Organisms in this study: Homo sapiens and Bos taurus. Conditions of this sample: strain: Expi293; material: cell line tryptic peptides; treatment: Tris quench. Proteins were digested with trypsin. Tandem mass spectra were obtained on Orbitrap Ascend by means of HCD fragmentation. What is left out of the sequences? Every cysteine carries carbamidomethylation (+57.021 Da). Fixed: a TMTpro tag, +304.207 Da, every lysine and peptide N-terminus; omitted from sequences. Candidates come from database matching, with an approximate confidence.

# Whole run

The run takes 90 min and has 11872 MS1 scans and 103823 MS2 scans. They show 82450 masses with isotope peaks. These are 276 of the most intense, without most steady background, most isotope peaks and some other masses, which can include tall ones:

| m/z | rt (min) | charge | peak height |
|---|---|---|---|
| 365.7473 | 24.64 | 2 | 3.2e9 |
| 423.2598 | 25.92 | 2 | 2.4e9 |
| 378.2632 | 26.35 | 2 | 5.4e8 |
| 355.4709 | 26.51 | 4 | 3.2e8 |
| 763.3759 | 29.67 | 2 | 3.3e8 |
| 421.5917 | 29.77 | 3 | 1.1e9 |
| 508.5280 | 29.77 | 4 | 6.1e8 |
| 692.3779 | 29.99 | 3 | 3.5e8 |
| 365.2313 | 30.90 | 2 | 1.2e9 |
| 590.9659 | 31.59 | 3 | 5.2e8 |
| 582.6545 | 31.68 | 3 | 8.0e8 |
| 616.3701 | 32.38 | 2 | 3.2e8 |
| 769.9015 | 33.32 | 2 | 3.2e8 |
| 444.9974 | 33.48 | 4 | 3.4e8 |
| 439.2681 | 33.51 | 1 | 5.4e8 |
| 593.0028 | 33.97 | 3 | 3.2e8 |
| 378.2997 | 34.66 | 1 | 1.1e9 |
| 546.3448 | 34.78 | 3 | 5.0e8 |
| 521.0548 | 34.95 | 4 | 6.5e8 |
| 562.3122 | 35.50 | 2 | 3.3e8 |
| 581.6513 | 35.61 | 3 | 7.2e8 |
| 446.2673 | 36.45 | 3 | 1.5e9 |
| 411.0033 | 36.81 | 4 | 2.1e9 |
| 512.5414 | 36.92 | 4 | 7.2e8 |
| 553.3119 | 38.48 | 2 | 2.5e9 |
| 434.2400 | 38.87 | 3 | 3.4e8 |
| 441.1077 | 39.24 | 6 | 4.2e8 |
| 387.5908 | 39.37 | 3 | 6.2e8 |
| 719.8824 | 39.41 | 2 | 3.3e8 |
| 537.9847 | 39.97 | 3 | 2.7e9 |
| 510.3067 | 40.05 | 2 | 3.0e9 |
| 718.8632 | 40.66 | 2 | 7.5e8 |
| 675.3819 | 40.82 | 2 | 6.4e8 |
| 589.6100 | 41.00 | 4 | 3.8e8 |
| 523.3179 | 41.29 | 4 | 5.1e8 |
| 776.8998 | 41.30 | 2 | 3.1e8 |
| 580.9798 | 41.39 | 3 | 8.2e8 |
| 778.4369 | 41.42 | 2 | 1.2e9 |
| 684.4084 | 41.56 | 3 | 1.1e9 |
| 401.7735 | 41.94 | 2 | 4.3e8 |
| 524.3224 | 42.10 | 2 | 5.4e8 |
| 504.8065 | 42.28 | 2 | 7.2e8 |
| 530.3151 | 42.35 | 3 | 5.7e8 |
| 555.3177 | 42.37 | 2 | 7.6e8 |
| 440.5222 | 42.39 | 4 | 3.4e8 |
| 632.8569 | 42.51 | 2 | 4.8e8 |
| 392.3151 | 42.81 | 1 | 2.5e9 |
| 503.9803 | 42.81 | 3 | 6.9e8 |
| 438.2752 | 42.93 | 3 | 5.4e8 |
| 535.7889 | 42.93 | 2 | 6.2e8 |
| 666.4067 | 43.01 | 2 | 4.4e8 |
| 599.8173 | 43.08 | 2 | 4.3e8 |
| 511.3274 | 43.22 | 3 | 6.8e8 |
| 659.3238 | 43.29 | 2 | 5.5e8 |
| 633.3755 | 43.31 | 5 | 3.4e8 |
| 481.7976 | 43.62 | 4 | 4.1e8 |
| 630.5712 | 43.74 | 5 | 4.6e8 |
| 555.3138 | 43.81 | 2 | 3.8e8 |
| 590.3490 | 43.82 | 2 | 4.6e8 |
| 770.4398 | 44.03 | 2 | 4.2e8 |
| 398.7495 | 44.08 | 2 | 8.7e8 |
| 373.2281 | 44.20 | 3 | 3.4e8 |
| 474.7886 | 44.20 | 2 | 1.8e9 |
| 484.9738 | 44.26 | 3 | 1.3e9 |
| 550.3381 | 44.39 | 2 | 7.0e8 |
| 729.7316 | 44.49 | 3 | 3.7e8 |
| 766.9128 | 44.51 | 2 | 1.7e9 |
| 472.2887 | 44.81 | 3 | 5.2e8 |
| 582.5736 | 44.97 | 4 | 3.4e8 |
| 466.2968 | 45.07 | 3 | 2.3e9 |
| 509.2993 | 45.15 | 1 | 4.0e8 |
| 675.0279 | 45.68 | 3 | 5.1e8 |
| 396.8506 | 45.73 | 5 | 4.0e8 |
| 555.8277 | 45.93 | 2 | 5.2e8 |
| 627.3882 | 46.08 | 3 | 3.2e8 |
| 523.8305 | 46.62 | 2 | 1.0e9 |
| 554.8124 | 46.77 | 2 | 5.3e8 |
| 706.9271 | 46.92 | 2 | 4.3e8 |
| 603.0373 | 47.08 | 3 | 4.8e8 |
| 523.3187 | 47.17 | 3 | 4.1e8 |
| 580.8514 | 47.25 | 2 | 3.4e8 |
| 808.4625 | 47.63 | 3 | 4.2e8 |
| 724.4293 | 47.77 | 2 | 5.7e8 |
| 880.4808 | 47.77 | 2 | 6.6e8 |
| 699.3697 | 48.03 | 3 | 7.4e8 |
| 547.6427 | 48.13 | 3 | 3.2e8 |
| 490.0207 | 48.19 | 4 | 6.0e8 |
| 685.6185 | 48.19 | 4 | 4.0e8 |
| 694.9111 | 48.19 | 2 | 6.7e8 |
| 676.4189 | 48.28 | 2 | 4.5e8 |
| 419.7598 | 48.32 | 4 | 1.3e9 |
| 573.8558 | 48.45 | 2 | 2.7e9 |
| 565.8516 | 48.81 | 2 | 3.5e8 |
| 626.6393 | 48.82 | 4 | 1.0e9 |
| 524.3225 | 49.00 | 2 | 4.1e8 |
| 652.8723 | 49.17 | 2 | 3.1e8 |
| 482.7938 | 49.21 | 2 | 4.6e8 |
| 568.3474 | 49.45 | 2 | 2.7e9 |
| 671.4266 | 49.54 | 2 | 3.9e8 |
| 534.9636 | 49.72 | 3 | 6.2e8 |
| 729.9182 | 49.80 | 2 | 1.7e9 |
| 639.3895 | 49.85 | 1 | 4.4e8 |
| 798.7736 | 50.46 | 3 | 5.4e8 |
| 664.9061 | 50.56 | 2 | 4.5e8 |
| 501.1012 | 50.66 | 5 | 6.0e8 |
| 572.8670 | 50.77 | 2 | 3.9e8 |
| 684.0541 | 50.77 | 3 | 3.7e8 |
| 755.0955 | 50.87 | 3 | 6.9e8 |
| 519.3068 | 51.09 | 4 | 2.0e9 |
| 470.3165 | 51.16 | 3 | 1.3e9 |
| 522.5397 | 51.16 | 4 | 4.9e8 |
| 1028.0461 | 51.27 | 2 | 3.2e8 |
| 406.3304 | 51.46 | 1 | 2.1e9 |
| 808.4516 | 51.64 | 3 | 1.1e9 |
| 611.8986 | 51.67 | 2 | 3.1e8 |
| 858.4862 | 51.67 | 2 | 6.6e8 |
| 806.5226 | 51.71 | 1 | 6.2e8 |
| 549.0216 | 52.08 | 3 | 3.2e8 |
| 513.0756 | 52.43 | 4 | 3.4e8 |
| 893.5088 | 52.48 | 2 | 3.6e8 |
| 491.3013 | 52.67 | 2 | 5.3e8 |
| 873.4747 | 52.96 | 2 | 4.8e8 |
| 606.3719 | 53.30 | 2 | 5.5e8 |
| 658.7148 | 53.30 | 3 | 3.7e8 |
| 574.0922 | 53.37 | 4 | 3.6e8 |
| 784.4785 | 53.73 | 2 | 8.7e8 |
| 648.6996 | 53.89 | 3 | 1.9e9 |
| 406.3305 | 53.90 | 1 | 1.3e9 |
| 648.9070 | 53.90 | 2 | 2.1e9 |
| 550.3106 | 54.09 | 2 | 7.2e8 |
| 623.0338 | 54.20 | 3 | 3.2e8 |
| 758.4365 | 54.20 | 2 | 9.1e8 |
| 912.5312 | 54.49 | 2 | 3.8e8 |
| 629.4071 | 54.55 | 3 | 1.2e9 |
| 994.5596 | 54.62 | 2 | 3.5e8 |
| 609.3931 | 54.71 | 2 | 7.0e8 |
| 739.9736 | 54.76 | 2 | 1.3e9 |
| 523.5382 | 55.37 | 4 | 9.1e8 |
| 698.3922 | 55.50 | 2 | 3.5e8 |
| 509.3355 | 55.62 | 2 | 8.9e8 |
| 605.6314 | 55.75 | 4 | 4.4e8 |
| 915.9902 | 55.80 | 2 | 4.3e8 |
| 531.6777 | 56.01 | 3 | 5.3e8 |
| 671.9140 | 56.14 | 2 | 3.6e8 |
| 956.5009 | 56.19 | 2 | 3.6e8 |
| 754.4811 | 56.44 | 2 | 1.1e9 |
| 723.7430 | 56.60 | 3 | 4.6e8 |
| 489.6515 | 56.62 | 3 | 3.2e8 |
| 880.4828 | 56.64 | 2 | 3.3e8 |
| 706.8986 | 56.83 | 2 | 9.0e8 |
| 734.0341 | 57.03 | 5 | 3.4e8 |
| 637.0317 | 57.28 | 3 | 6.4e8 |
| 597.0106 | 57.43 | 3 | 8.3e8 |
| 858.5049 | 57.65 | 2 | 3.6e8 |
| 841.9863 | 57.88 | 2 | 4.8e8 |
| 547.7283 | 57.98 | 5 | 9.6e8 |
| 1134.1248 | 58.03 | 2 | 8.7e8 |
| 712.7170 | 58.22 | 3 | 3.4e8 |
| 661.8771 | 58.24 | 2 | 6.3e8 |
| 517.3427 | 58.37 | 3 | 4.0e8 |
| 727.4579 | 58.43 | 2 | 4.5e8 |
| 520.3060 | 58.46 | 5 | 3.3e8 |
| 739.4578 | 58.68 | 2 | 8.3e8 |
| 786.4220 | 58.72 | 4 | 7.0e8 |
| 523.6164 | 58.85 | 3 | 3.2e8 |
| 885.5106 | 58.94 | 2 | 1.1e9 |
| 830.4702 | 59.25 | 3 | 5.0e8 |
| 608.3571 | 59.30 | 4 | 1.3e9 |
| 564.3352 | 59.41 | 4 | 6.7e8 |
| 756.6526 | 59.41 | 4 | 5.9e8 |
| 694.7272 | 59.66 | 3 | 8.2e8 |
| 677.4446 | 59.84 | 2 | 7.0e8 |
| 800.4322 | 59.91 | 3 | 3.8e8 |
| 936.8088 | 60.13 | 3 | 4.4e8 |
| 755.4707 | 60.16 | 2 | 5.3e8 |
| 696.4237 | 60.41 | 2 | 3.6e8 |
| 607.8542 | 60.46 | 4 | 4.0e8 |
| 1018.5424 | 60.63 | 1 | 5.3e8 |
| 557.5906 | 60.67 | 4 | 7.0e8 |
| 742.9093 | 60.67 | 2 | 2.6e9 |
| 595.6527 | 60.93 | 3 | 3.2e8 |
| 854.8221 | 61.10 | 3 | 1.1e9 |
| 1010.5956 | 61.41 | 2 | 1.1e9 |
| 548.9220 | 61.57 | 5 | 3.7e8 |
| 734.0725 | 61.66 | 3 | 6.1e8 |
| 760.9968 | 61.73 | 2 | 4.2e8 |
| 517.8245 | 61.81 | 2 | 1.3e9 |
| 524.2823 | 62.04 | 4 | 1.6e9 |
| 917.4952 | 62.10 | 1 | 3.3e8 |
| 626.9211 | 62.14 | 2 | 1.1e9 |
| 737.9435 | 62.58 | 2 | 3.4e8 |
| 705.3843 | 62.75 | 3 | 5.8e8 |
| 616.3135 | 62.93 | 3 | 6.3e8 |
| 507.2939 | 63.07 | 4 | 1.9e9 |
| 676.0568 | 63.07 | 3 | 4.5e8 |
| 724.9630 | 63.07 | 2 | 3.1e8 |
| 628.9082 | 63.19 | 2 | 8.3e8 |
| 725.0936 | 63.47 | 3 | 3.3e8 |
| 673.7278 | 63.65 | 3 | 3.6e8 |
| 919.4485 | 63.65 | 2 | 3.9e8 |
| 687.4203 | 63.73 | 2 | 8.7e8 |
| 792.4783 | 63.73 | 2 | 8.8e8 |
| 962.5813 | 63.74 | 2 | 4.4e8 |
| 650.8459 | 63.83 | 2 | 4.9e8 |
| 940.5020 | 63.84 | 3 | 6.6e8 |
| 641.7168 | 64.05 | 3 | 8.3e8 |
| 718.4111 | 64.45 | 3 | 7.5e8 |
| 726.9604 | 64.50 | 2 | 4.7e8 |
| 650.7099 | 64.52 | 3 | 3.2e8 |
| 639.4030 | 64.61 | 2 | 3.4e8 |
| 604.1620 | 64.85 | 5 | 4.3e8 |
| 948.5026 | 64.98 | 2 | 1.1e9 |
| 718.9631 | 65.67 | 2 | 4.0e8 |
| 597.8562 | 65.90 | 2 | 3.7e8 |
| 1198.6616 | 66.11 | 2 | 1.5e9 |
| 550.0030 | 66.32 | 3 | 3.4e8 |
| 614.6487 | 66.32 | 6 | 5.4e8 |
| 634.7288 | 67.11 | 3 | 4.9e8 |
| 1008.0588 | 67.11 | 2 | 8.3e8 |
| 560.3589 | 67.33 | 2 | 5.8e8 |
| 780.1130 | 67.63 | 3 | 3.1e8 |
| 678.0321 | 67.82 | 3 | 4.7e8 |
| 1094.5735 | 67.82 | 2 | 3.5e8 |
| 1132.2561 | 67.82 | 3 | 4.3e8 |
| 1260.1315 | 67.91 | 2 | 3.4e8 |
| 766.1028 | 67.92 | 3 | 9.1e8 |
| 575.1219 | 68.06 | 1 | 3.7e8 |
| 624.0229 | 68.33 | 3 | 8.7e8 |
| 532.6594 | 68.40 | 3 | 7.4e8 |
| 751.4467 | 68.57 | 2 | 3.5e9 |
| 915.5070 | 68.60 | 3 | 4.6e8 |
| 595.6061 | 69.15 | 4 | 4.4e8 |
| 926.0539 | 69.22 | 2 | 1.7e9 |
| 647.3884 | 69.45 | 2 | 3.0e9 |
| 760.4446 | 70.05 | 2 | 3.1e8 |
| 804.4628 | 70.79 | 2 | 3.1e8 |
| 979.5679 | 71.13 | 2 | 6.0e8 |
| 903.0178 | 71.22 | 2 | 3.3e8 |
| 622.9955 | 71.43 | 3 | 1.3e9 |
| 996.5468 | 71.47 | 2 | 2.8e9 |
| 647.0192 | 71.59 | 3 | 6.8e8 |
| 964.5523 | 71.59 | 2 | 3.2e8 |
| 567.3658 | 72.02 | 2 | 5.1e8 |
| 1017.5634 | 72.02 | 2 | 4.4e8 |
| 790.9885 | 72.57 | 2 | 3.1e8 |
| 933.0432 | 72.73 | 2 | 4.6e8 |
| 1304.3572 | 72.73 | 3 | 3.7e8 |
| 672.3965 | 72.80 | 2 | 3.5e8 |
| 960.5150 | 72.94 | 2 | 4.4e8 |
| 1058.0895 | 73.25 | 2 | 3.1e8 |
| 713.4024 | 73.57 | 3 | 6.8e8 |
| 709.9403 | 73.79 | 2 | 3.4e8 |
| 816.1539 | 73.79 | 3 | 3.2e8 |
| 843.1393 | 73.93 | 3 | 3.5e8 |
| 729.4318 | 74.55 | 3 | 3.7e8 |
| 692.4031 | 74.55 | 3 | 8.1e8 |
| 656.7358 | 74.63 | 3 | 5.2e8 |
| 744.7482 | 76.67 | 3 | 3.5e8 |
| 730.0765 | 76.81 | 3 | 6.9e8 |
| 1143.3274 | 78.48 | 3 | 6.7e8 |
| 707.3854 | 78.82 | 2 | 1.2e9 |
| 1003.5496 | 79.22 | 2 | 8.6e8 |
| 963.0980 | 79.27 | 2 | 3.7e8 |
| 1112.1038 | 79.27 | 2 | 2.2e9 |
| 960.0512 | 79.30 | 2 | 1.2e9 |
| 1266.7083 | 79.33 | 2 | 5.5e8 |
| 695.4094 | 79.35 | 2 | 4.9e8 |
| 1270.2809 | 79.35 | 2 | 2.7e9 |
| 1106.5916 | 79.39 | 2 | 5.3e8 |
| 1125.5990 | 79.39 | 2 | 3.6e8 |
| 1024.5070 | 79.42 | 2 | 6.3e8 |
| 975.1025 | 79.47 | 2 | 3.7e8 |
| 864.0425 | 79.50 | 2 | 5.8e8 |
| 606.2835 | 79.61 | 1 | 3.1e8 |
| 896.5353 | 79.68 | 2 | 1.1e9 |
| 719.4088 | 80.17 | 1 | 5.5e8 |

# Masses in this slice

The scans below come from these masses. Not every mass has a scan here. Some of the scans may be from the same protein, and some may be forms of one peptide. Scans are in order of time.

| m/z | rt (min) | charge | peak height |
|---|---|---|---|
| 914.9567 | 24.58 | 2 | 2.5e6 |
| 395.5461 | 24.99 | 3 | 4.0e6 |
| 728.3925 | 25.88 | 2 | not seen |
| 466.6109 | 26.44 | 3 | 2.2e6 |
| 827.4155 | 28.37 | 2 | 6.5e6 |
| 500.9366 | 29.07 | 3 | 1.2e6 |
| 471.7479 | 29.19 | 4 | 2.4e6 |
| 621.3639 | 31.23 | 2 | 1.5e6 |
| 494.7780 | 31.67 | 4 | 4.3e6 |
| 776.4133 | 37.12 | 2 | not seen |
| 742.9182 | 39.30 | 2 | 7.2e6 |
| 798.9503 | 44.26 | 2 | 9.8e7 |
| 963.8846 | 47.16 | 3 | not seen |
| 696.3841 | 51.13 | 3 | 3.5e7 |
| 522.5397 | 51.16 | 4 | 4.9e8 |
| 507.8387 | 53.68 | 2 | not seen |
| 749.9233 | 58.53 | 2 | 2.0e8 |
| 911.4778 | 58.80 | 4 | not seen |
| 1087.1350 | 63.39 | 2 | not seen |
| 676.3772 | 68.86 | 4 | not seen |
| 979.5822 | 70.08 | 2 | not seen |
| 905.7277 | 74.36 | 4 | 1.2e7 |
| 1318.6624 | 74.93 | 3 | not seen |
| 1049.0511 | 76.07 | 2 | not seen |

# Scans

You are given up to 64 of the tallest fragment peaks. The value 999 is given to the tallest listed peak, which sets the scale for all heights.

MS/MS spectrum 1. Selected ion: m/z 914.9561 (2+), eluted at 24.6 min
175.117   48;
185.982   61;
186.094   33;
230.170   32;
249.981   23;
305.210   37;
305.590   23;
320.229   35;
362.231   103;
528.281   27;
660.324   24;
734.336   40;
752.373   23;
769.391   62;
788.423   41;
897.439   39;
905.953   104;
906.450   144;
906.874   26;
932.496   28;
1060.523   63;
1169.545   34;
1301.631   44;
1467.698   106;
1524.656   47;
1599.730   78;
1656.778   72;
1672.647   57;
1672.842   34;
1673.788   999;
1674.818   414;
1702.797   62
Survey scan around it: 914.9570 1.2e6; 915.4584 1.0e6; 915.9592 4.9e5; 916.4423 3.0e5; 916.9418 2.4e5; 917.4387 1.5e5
Assignments: 175.117 is y1 | 528.281 is y5 | 769.391 is y8 | 897.439 is y9 | 1169.545 is y12 | 1467.698 is y16 | 734.336 is y16^2 | 362.231 is b1 | 788.423 is b6 | 1060.523 is b9 | 1301.631 is b12 | 752.373 is y8-NH3 | 905.953 is precursor-H2O^2 | 906.450 is precursor-NH3^2 | 305.210 is cleaved tag
Peptide: GPGGSQGSQGPSPQGAR
Certainty: 90%
Source protein: Non-structural maintenance of chromosomes element 3 homolog (NSMCE3, Q96MG7)

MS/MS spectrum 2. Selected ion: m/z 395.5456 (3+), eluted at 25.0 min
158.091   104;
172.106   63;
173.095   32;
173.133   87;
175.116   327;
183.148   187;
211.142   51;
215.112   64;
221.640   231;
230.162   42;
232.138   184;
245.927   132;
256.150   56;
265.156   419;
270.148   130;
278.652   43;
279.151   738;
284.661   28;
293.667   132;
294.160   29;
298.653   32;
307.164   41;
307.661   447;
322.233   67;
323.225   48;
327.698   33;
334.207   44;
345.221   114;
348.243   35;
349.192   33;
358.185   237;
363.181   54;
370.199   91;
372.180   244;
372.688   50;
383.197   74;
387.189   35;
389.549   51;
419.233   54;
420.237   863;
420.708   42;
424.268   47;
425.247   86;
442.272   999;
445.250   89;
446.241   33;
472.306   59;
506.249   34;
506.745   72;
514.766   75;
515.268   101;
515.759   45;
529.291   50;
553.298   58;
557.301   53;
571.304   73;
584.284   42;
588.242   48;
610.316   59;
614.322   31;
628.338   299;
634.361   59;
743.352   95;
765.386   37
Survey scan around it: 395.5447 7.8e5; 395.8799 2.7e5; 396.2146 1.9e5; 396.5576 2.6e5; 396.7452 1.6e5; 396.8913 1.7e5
Assignments: 175.116 is y1 | 232.138 is y2 | 345.221 is y3 | 442.272 is y4 | 221.640 is y4^2 | 571.304 is y5 | 628.338 is y6 | 765.386 is y7 | 383.197 is y7^2 | 420.237 is b1 | 557.301 is b2 | 279.151 is b2^2 | 614.322 is b3 | 307.661 is b3^2 | 743.352 is b4 | 372.180 is b4^2 | 420.708 is b5^2 | 158.091 is y1-NH3 | 215.112 is y2-NH3 | 425.247 is y4-NH3 | 553.298 is y5-H2O | 610.316 is y6-H2O | 270.148 is b2-H2O^2 | 298.653 is b3-H2O^2 | 363.181 is b4-H2O^2 | 529.291 is a2 | 183.148 is int. PI-CO | 211.142 is int. PI
Peptide: DHGEPIGR
Certainty: 99%
Source protein: Heat shock protein HSP 90-beta (HSP90AB1, P08238) (or a close relative)

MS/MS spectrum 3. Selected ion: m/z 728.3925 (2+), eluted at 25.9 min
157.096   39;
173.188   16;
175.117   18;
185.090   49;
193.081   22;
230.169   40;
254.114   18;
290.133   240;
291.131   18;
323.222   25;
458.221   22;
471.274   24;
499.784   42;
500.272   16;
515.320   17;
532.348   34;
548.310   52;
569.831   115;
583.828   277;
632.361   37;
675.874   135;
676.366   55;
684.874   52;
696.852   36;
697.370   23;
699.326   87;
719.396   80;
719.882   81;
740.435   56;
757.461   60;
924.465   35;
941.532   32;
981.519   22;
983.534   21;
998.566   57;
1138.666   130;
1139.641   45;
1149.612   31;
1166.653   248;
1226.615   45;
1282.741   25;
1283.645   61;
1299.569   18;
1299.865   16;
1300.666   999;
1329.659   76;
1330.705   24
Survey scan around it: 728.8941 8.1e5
Assignments: 193.081 is y2 | 290.133 is y3 | 458.221 is y5 | 699.326 is y8 | 532.348 is b2 | 757.461 is b4 | 941.532 is b6 | 471.274 is b6^2 | 998.566 is b7 | 499.784 is b7^2 | 548.310 is b8^2 | 1166.653 is b9 | 583.828 is b9^2 | 632.361 is b10^2 | 675.874 is b11^2 | 515.320 is b2-NH3 | 740.435 is b4-NH3 | 1149.612 is b9-NH3 | 719.396 is precursor-H2O^2 | 719.882 is precursor-NH3^2 | 157.096 is int. PS-CO | 185.090 is int. PS
Peptide: ARPQPSGPAPSS
Certainty: 99%
Source protein: Non-structural maintenance of chromosomes element 3 homolog (NSMCE3, Q96MG7)

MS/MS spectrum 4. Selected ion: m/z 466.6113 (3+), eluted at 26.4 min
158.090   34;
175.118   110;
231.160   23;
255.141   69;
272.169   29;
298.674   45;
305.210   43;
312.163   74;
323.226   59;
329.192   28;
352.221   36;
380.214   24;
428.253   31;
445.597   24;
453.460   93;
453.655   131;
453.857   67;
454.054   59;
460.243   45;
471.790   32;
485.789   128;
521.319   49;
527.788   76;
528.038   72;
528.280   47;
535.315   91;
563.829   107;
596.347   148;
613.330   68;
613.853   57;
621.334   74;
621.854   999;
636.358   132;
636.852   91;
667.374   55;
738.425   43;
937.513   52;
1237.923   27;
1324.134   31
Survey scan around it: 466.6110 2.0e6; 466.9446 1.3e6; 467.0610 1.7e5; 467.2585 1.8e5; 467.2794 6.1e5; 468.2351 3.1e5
Assignments: 175.118 is y1 | 272.169 is y2 | 329.192 is y3 | 428.253 is y4 | 596.347 is y6 | 298.674 is y6^2 | 667.374 is y7 | 738.425 is y8 | 937.513 is y10 | 231.160 is b1^2 | 485.789 is b7^2 | 535.315 is b8^2 | 563.829 is b9^2 | 158.090 is y1-NH3 | 255.141 is y2-NH3 | 312.163 is y3-NH3 | 305.210 is cleaved tag
Peptide: RAQAAPAVGPR
Certainty: 99%
Source protein: Non-structural maintenance of chromosomes element 3 homolog (NSMCE3, Q96MG7)

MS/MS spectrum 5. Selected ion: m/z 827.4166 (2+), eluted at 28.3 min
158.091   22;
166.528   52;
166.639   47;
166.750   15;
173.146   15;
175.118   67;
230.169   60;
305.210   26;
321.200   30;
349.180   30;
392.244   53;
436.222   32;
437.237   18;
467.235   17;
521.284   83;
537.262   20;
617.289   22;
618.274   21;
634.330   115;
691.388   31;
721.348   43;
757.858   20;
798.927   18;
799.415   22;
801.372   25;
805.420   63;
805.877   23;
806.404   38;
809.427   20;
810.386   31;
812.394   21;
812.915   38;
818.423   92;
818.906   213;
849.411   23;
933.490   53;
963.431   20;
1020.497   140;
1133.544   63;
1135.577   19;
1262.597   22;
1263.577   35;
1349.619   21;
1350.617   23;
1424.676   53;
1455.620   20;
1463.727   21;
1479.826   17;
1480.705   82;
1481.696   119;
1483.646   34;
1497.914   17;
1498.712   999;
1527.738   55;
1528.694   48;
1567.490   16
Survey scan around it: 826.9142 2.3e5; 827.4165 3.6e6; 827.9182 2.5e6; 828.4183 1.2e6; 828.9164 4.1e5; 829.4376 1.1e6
Assignments: 175.118 is y1 | 349.180 is y3 | 537.262 is y5 | 721.348 is y7 | 849.411 is y8 | 963.431 is y9 | 1133.544 is y11 | 1262.597 is y12 | 392.244 is b1 | 521.284 is b2 | 691.388 is b4 | 805.420 is b5 | 933.490 is b6 | 158.091 is y1-NH3 | 617.289 is y6-NH3 | 818.423 is precursor-H2O^2 | 818.906 is precursor-NH3^2 | 305.210 is cleaved tag
Peptide: SELGNQSPSTSSR
Certainty: 99%
Source protein: Torsin-1A-interacting protein 1 (TOR1AIP1, Q5JTV8)

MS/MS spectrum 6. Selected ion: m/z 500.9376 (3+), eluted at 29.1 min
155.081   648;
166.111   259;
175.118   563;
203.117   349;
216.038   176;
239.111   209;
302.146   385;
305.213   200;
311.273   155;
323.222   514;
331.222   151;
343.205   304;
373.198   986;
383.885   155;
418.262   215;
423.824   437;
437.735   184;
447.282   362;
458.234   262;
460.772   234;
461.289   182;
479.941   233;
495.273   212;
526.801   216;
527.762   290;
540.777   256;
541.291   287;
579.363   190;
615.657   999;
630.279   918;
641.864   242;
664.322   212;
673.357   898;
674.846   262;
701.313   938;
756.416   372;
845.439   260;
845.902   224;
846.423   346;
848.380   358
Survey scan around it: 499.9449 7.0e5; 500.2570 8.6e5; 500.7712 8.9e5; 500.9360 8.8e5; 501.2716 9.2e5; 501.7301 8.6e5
Assignments: 175.118 is y1 | 331.222 is y2 | 166.111 is y2^2 | 373.198 is y6^2 | 527.762 is y9^2 | 447.282 is b2 | 756.416 is b5 | 305.213 is cleaved tag
Peptide: AAPPDVGEERR
Certainty: 90%
Source protein: 7SK snRNA methylphosphate capping enzyme (MEPCE, Q7L2J0)

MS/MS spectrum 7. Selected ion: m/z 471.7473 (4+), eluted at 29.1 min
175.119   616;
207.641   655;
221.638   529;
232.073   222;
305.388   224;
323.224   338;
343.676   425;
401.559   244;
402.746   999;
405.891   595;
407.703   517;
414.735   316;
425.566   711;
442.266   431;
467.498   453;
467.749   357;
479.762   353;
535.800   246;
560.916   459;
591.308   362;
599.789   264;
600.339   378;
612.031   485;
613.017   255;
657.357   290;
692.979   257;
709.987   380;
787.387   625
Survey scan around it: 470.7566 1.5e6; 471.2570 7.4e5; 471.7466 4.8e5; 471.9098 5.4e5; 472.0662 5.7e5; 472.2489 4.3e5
Assignments: 175.119 is y1 | 414.735 is y7^2 | 535.800 is y9^2 | 657.357 is y11^2 | 442.266 is b1 | 221.638 is b1^2 | 343.676 is b3^2 | 407.703 is b4^2 | 591.308 is y10-NH3^2 | 467.498 is precursor-NH3^4 | 467.749 is precursor-NH3^4 13C
Peptide: HEDQLEVTREPAR
Certainty: 98%
Source protein: Ankyrin repeat and LEM domain-containing protein 2 (ANKLE2, Q86XL3)

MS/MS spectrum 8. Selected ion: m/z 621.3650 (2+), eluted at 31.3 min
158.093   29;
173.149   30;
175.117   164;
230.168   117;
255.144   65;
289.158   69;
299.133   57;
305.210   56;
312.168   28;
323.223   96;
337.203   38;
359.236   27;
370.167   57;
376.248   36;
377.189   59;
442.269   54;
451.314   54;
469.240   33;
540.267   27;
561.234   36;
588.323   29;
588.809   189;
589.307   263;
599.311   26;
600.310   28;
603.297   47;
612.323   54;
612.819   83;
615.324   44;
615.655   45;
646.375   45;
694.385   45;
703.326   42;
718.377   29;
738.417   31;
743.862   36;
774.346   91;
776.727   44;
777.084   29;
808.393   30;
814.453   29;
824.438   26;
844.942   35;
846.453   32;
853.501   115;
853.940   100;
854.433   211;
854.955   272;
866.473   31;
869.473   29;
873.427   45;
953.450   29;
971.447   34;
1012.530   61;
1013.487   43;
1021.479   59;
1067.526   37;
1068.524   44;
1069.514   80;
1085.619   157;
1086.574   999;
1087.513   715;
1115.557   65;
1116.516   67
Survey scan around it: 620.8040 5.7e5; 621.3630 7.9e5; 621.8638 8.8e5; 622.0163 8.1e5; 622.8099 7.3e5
Assignments: 175.117 is y1 | 738.417 is y8 | 866.473 is y9 | 376.248 is b1 | 646.375 is b4 | 158.093 is y1-NH3 | 255.144 is y2-NH3 | 305.210 is cleaved tag
Peptide: AQAAPAVGPR
Certainty: 90%
Source protein: Non-structural maintenance of chromosomes element 3 homolog (NSMCE3, Q96MG7)

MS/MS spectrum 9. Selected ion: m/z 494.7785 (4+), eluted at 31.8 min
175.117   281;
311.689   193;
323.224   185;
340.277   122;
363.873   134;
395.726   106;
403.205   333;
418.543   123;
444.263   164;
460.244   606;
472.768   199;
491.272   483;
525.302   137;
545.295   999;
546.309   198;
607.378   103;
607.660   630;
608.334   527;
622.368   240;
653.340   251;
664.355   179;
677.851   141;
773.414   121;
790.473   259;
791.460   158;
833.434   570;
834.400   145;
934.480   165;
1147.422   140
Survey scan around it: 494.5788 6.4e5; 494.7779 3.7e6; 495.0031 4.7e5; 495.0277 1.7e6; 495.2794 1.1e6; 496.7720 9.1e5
Assignments: 175.117 is y1 | 622.368 is y5 | 311.689 is y5^2 | 790.473 is y7 | 444.263 is y8^2 | 472.768 is y9^2 | 395.726 is b6^2 | 460.244 is b7^2 | 545.295 is b9^2 | 664.355 is y13-NH3^2 | 773.414 is b6-NH3
Peptide: RGGGGTELGPPAPPRPR
Certainty: 90%
Source protein: 7SK snRNA methylphosphate capping enzyme (MEPCE, Q7L2J0)

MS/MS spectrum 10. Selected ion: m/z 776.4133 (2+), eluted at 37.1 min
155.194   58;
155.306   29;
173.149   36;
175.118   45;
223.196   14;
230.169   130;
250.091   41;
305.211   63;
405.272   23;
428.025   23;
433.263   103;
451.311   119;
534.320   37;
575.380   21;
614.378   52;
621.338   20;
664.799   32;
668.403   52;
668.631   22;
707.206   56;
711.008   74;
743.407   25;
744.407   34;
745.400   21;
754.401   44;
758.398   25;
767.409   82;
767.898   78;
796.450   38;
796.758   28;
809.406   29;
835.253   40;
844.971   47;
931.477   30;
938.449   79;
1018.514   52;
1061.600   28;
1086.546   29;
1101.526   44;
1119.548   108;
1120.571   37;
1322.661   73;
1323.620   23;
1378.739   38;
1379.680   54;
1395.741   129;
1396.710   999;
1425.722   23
Assignments: 451.311 is y1 | 614.378 is y2 | 743.407 is y3 | 931.477 is y5 | 1018.514 is y6 | 1119.548 is y7 | 433.263 is b1 | 534.320 is b2 | 621.338 is b3 | 809.406 is b5 | 938.449 is b6 | 1101.526 is b7 | 405.272 is a1 | 767.409 is precursor-H2O^2 | 767.898 is precursor-NH3^2 | 305.211 is cleaved tag
Peptide: QTSGMEYK
Certainty: 99%
Source protein: Calnexin (CANX, P27824)

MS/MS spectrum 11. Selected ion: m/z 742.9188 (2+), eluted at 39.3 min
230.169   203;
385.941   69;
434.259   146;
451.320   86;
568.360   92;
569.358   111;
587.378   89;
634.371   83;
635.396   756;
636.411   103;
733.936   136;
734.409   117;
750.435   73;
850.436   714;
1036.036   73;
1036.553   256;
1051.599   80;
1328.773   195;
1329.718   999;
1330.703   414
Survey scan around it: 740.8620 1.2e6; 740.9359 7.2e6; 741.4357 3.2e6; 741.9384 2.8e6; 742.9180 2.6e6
Assignments: 451.320 is y1 | 635.396 is y3 | 750.435 is y4 | 1051.599 is y7 | 434.259 is b1 | 634.371 is b3 | 850.436 is b5 | 734.409 is precursor-NH3^2
Peptide: ESLTDPSK
Certainty: 99%
Source protein: Heat shock protein HSP 90-beta (HSP90AB1, P08238) (or a close relative)

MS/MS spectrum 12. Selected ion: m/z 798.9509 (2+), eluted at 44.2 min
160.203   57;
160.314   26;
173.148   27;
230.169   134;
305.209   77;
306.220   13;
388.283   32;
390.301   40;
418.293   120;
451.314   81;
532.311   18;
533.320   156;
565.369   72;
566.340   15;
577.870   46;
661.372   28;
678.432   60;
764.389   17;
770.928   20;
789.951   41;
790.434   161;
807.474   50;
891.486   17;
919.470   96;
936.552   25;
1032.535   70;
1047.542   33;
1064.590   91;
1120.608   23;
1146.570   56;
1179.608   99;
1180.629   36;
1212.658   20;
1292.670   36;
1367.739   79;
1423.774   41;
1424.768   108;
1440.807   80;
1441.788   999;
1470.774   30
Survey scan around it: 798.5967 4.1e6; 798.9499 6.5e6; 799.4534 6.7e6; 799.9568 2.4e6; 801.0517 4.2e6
Assignments: 451.314 is y1 | 565.369 is y2 | 678.432 is y3 | 807.474 is y4 | 1064.590 is y6 | 1179.608 is y7 | 418.293 is b1 | 533.320 is b2 | 661.372 is b3 | 790.434 is b4 | 919.470 is b5 | 1032.535 is b6 | 1146.570 is b7 | 1047.542 is y6-NH3 | 390.301 is a1 | 789.951 is precursor-H2O^2 | 305.209 is cleaved tag
Peptide: IDQEELNK
Certainty: 99%
Source protein: Heat shock protein HSP 90-beta (HSP90AB1, P08238) (or a close relative)

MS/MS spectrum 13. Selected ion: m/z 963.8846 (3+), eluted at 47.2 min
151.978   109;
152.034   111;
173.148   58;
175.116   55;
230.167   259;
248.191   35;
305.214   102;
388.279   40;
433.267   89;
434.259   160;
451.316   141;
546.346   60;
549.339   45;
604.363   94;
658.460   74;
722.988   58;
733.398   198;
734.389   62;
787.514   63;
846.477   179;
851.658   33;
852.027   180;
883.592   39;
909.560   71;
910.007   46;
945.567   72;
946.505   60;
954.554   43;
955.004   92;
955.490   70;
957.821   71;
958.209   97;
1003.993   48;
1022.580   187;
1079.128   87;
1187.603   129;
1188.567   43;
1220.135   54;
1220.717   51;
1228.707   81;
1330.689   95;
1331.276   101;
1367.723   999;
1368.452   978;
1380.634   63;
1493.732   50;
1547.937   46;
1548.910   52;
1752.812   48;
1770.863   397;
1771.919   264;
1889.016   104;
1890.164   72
Assignments: 451.316 is y1 | 658.460 is y3^2 | 722.988 is y4^2 | 787.514 is y5^2 | 852.027 is y6^2 | 909.560 is y7^2 | 1022.580 is y9^2 | 1079.128 is y10^2 | 1228.707 is y13^2 | 434.259 is b1 | 604.363 is b3 | 733.398 is b4 | 846.477 is b5 | 1187.603 is b8 | 958.209 is precursor-NH3^3 | 305.214 is cleaved tag
Peptide: EGLELPEDEEEKKK
Certainty: 99%
Source protein: Heat shock protein HSP 90-beta (HSP90AB1, P08238) (or a close relative)

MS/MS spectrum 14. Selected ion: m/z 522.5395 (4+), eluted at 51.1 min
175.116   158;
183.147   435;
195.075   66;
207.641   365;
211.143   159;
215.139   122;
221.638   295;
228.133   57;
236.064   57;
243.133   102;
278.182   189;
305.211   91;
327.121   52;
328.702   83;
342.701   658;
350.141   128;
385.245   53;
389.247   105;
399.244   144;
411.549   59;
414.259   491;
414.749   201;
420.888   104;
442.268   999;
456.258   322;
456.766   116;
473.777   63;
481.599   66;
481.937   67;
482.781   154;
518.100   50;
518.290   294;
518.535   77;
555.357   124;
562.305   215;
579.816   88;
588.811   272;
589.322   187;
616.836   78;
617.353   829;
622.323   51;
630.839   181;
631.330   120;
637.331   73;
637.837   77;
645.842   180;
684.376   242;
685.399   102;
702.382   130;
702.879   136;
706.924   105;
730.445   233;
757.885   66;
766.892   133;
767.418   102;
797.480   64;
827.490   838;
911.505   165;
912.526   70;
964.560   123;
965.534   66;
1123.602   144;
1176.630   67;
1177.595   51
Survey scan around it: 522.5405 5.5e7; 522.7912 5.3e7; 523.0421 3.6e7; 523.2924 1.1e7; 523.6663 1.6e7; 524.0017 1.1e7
Assignments: 175.116 is y1 | 389.247 is y3 | 518.290 is y4 | 617.353 is y5 | 730.445 is y6 | 827.490 is y7 | 414.259 is y7^2 | 964.560 is y8 | 482.781 is y8^2 | 1176.630 is y10 | 588.811 is y10^2 | 645.842 is y11^2 | 702.382 is y12^2 | 766.892 is y13^2 | 442.268 is b1 | 221.638 is b1^2 | 555.357 is b2 | 278.182 is b2^2 | 342.701 is b3^2 | 797.480 is b4 | 399.244 is b4^2 | 911.505 is b5 | 456.258 is b5^2 | 1123.602 is b7 | 562.305 is b7^2 | 630.839 is b8^2 | 420.888 is b8^3 | 473.777 is y8-H2O^2 | 579.816 is y10-H2O^2 | 637.331 is y11-NH3^2 | 757.885 is y13-H2O^2 | 622.323 is b8-NH3^2 | 183.147 is int. PI-CO | 211.143 is int. PI | 215.139 is int. TL | 228.133 is int. IN | 243.133 is int. LE | 350.141 is int. PDH | 305.211 is cleaved tag | 637.837 is y11-NH3^2 13C | 702.879 is y12^2 13C
Peptide: HLEINPDHPIVETLR
Certainty: 99%
Source protein: Heat shock protein HSP 90-beta (HSP90AB1, P08238)

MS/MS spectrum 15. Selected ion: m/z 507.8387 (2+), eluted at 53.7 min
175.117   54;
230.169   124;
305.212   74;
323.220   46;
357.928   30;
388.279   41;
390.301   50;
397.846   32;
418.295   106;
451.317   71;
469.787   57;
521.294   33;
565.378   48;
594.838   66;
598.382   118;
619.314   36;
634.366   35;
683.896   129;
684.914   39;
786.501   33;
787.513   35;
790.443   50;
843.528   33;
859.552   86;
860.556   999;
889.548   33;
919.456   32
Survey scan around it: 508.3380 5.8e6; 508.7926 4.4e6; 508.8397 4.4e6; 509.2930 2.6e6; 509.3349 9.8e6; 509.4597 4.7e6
Assignments: none made
Peptide: no confident match

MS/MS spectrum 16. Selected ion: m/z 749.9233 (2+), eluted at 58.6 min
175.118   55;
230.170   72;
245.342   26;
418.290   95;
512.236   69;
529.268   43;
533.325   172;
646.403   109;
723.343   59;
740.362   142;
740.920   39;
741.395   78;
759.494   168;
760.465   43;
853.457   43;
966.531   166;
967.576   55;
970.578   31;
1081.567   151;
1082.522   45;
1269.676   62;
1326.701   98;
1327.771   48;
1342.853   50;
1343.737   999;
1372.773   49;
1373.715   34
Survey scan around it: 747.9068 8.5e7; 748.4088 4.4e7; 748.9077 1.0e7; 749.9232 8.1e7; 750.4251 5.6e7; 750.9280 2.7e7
Assignments: 175.118 is y1 | 529.268 is y4 | 740.362 is y6 | 853.457 is y7 | 966.531 is y8 | 1081.567 is y9 | 418.290 is b1 | 533.325 is b2 | 646.403 is b3 | 759.494 is b4 | 970.578 is b6 | 512.236 is y4-NH3 | 723.343 is y6-NH3 | 740.920 is precursor-H2O^2
Peptide: IDIIPNPQER
Certainty: 99%
Source protein: Heat shock protein HSP 90-beta (HSP90AB1, P08238) (or a close relative)

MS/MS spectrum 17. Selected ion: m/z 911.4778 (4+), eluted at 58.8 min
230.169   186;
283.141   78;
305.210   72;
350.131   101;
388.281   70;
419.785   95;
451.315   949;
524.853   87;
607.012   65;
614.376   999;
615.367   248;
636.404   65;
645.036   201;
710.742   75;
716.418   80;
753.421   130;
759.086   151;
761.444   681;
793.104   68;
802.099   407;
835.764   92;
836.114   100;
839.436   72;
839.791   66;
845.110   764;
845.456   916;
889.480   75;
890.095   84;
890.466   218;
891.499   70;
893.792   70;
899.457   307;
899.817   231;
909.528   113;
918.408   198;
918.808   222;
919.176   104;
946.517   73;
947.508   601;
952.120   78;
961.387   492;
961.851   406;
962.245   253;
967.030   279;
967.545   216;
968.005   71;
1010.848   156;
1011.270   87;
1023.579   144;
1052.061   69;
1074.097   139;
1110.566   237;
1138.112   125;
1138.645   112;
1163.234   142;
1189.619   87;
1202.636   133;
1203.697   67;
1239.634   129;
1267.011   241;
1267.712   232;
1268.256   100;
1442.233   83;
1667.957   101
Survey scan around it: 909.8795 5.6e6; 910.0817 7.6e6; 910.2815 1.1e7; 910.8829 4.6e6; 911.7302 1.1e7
Assignments: 451.315 is y1 | 614.376 is y2 | 761.444 is y3 | 947.508 is y5 | 1110.566 is y6 | 1239.634 is y7 | 419.785 is b2^2 | 524.853 is b4^2 | 909.528 is b10^2 | 967.030 is b11^2 | 645.036 is b11^3 | 1023.579 is b12^2 | 1074.097 is b13^2 | 716.418 is b13^3 | 1138.112 is b14^2 | 759.086 is b14^3 | 1202.636 is b15^2 | 802.099 is b15^3 | 845.110 is b16^3 | 899.457 is b17^3 | 350.131 is int. EYG | 305.210 is cleaved tag
Peptide: TKPIWTRNPDDITQEEYGEFYK
Certainty: 99%
Source protein: Heat shock protein HSP 90-beta (HSP90AB1, P08238)

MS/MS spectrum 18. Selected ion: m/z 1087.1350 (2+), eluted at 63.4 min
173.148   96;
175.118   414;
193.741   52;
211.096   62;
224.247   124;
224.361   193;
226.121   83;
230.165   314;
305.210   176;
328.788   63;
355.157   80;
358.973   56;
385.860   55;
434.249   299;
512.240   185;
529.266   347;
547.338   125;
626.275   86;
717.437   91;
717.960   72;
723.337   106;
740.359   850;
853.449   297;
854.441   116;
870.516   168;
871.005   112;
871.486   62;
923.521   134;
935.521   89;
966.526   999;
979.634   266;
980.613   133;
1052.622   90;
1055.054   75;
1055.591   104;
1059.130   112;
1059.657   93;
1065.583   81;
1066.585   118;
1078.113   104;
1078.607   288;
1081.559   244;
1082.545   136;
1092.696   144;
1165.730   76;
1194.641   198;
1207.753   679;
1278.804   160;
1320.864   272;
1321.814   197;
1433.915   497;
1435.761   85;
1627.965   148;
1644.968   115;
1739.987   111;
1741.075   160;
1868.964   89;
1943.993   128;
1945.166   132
Against scan 16, the neutral mass is about 674.42 Da heavier. The peaks in common include scan 16's y1, y4, y6, y7, y8 and y9. Shifted by that mass: that scan's b2 to 1207.753 (b5 here), b4 to 1433.915 (b7 here).
Assignments: 175.118 is y1 | 529.266 is y4 | 740.359 is y6 | 853.449 is y7 | 966.526 is y8 | 1081.559 is y9 | 1194.641 is y10 | 870.516 is y12^2 | 434.249 is b1 | 547.338 is b2 | 979.634 is b3 | 1207.753 is b5 | 1433.915 is b7 | 512.240 is y4-NH3 | 626.275 is y5-NH3 | 723.337 is y6-NH3 | 1627.965 is b9-NH3 | 1078.607 is precursor-NH3^2 | 355.157 is int. PQE | 305.210 is cleaved tag
Peptide: ELKIDIIPNPQER
Certainty: 99%
Source protein: Heat shock protein HSP 90-beta (HSP90AB1, P08238) (or a close relative)

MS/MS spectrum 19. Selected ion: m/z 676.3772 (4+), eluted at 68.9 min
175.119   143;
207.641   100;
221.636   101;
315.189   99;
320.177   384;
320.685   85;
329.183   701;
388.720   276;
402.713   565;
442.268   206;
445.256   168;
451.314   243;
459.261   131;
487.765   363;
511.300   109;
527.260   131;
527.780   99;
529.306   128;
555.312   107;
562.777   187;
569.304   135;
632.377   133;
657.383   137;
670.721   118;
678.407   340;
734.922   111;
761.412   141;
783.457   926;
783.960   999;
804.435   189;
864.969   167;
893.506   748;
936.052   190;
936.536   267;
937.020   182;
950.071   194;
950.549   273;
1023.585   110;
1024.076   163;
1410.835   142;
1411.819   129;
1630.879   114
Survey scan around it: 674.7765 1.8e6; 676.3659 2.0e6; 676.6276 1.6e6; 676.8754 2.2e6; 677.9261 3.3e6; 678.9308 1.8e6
Assignments: 175.119 is y1 | 678.407 is y8^2 | 783.457 is y10^2 | 893.506 is y12^2 | 1023.585 is y14^2 | 442.268 is b1 | 221.636 is b1^2 | 529.306 is b2 | 329.183 is b3^2 | 804.435 is b4 | 402.713 is b4^2 | 459.261 is b5^2 | 487.765 is b6^2 | 569.304 is b7^2 | 511.300 is b2-H2O | 320.177 is b3-H2O^2 | 783.960 is y10^2 13C
Peptide: HSQFIGYPITLYLEKER
Certainty: 50%
Other possibilities: HSQFLGYPITLYLEKER 50%
The sequence fits with Ile and with Leu.
Source protein: Heat shock protein HSP 90-beta (HSP90AB1, P08238) (or a close relative)

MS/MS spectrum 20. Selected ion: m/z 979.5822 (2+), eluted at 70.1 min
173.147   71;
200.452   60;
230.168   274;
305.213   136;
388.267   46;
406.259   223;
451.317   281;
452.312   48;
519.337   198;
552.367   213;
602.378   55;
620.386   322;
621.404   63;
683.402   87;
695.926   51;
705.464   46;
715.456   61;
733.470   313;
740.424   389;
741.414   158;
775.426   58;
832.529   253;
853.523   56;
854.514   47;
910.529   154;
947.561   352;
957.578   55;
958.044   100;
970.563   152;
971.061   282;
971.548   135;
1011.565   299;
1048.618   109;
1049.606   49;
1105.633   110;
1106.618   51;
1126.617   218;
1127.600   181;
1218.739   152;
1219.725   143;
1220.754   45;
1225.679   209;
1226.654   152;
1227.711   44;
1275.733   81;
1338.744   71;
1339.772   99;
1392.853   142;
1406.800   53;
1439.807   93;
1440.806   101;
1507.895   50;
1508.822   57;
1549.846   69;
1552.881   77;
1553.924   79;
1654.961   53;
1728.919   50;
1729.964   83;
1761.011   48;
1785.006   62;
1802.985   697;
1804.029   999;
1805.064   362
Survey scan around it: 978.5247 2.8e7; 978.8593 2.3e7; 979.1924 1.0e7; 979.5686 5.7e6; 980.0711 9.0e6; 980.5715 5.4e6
Assignments: 451.317 is y1 | 552.367 is y2 | 683.402 is y3 | 740.424 is y4 | 853.523 is y5 | 910.529 is y6 | 1011.565 is y7 | 1126.617 is y8 | 1225.679 is y9 | 1338.744 is y10 | 1439.807 is y11 | 1552.881 is y12 | 406.259 is b1 | 519.337 is b2 | 620.386 is b3 | 733.470 is b4 | 832.529 is b5 | 947.561 is b6 | 1048.618 is b7 | 1105.633 is b8 | 1218.739 is b9 | 1275.733 is b10 | 1406.800 is b11 | 602.378 is b3-H2O | 715.456 is b4-H2O | 970.563 is precursor-H2O^2 | 971.061 is precursor-NH3^2 | 305.213 is cleaved tag | 1440.806 is y11 13C
Peptide: TLTIVDTGIGMTK
Certainty: 45%
Other possibilities: TLTLVDTGIGMTK 45%
The sequence fits with Ile and with Leu.
Source protein: Heat shock protein HSP 90-beta (HSP90AB1, P08238) (or a close relative)

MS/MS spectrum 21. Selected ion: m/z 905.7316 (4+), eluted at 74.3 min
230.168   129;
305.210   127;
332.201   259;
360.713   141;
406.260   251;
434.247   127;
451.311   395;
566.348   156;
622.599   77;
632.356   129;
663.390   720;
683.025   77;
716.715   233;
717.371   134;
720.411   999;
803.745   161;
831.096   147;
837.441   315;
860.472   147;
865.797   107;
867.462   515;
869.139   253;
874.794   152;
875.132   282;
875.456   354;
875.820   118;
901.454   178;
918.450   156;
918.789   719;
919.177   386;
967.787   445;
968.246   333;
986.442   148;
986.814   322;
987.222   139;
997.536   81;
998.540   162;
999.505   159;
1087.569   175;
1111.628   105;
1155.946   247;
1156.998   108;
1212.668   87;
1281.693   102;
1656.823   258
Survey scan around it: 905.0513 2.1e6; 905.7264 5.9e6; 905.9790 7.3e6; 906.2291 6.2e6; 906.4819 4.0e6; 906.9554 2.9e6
Assignments: 451.311 is y1 | 566.348 is y2 | 663.390 is y3 | 332.201 is y3^2 | 720.411 is y4 | 360.713 is y4^2 | 434.247 is y5^2 | 998.540 is y6 | 1111.628 is y7 | 1212.668 is y8 | 406.260 is b1 | 632.356 is b3 | 716.715 is b13^3 | 874.794 is b17^3 | 875.132 is b17^3 13C
Peptide: TPELNLDQFHDKTPYTIMFGPDK
Certainty: 99%
Source protein: Calnexin (CANX, P27824)

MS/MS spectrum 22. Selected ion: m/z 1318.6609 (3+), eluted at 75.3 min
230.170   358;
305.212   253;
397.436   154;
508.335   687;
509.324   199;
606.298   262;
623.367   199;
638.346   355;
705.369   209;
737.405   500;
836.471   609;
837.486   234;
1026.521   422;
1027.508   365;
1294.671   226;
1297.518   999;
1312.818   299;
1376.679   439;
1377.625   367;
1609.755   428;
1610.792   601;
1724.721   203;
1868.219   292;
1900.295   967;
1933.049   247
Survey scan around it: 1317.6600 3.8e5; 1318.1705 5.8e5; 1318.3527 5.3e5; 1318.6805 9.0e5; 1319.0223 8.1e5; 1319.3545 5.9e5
Assignments: 508.335 is y2 | 623.367 is y3 | 638.346 is b3 | 737.405 is b4 | 836.471 is b5 | 1376.679 is b9 | 305.212 is cleaved tag
Peptide: GFEVVYM[+15.9949]TEPIDEYCVQQLKEFDGK with an M+1 precursor
Certainty: 65%
Other possibilities: GFEVVYM[+15.9949]TEPIDEYCVQ[+0.9840]QLKEFDGK 15%; GFEVVYM[+15.9949]TEPIDEYCVQQ[+0.9840]LKEFDGK 10%
A deamidated peptide is hard to tell from a heavier isotope of the unmodified one.
Source protein: Heat shock protein HSP 90-beta (HSP90AB1, P08238) (or a close relative)

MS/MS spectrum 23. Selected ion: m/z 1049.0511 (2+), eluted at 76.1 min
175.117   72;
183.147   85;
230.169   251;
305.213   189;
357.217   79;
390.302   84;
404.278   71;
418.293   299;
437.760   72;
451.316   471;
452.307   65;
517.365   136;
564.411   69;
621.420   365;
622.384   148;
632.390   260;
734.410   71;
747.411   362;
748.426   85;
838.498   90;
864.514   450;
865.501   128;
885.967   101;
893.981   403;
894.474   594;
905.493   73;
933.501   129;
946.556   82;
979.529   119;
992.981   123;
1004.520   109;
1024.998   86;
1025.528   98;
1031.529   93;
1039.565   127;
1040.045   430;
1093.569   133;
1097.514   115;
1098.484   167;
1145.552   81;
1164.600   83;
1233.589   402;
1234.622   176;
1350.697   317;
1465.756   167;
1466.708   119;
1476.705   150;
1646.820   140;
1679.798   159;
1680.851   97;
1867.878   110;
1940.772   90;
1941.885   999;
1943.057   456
Assignments: 451.316 is y1 | 564.411 is y2 | 621.420 is y3 | 864.514 is y5 | 979.529 is y6 | 1093.569 is y7 | 1164.600 is y8 | 1350.697 is y9 | 1465.756 is y10 | 1679.798 is y12 | 418.293 is b1 | 517.365 is b2 | 632.390 is b3 | 747.411 is b4 | 933.501 is b5 | 1004.520 is b6 | 1233.589 is b8 | 1476.705 is b10 | 1646.820 is b12 | 390.302 is a1 | 905.493 is a5 | 1040.045 is precursor-H2O^2 | 305.213 is cleaved tag
Peptide: IVDDWANDGWGLK
Certainty: 99%
Source protein: Calnexin (CANX, P27824)

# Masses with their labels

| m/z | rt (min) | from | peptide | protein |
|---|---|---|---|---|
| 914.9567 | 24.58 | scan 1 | GPGGSQGSQGPSPQGAR | NSMCE3 |
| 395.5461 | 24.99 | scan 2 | DHGEPIGR | HSP90AB1 (or a close relative) |
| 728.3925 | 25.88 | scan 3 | ARPQPSGPAPSS | NSMCE3 |
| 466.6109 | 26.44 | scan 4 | RAQAAPAVGPR | NSMCE3 |
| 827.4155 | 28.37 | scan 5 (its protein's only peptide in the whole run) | SELGNQSPSTSSR | TOR1AIP1 (rests on one peptide) |
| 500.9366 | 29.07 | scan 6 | AAPPDVGEERR | MEPCE |
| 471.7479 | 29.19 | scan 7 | HEDQLEVTREPAR | ANKLE2 |
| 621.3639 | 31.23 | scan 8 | AQAAPAVGPR | NSMCE3 |
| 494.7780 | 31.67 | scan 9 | RGGGGTELGPPAPPRPR | MEPCE |
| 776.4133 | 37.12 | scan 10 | QTSGMEYK | CANX |
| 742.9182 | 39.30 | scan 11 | ESLTDPSK | HSP90AB1 (or a close relative) |
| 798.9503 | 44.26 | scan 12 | IDQEELNK | HSP90AB1 (or a close relative) |
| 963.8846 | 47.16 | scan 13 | EGLELPEDEEEKKK | HSP90AB1 (or a close relative) |
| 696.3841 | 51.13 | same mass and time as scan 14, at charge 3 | HLEINPDHPIVETLR | HSP90AB1 |
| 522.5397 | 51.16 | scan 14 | HLEINPDHPIVETLR | HSP90AB1 |
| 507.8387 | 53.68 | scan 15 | unknown | - |
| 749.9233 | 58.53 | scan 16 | IDIIPNPQER | HSP90AB1 (or a close relative) |
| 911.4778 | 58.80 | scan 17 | TKPIWTRNPDDITQEEYGEFYK | HSP90AB1 |
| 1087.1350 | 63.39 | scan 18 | ELKIDIIPNPQER | HSP90AB1 (or a close relative) |
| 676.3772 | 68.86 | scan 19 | HSQFIGYPITLYLEKER (I or L uncertain) | HSP90AB1 (or a close relative) |
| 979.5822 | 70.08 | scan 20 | TLTIVDTGIGMTK (I or L uncertain) | HSP90AB1 (or a close relative) |
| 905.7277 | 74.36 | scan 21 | TPELNLDQFHDKTPYTIMFGPDK | CANX |
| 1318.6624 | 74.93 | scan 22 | GFEVVYM[+15.9949]TEPIDEYCVQQLKEFDGK with an M+1 precursor (uncertain) | HSP90AB1 (or a close relative) |
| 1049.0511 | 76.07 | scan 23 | IVDDWANDGWGLK | CANX |

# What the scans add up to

- Scans 1, 3, 4 and 8: 4 peptides of Non-structural maintenance of chromosomes element 3 homolog (NSMCE3, Q96MG7). These scans cover residues 53-80 and 293-304 of its 304 residues.
- Scans 2, 11, 12, 13, 14, 16, 17, 18, 19, 20 and 22: 11 peptides of Heat shock protein HSP 90-beta (HSP90AB1, P08238). These scans cover residues 57-64, 70-95, 170-177, 205-221, 277-306, 507-531, 539-552 and 625-639 of its 724 residues. 9 of the peptides could also come from a close relative.
- Scans 6 and 9: 2 peptides of 7SK snRNA methylphosphate capping enzyme (MEPCE, Q7L2J0). These scans cover residues 107-133 of its 689 residues.
- Scans 10, 21 and 23: 3 peptides of Calnexin (CANX, P27824). These scans cover residues 171-193, 446-458 and 508-515 of its 592 residues.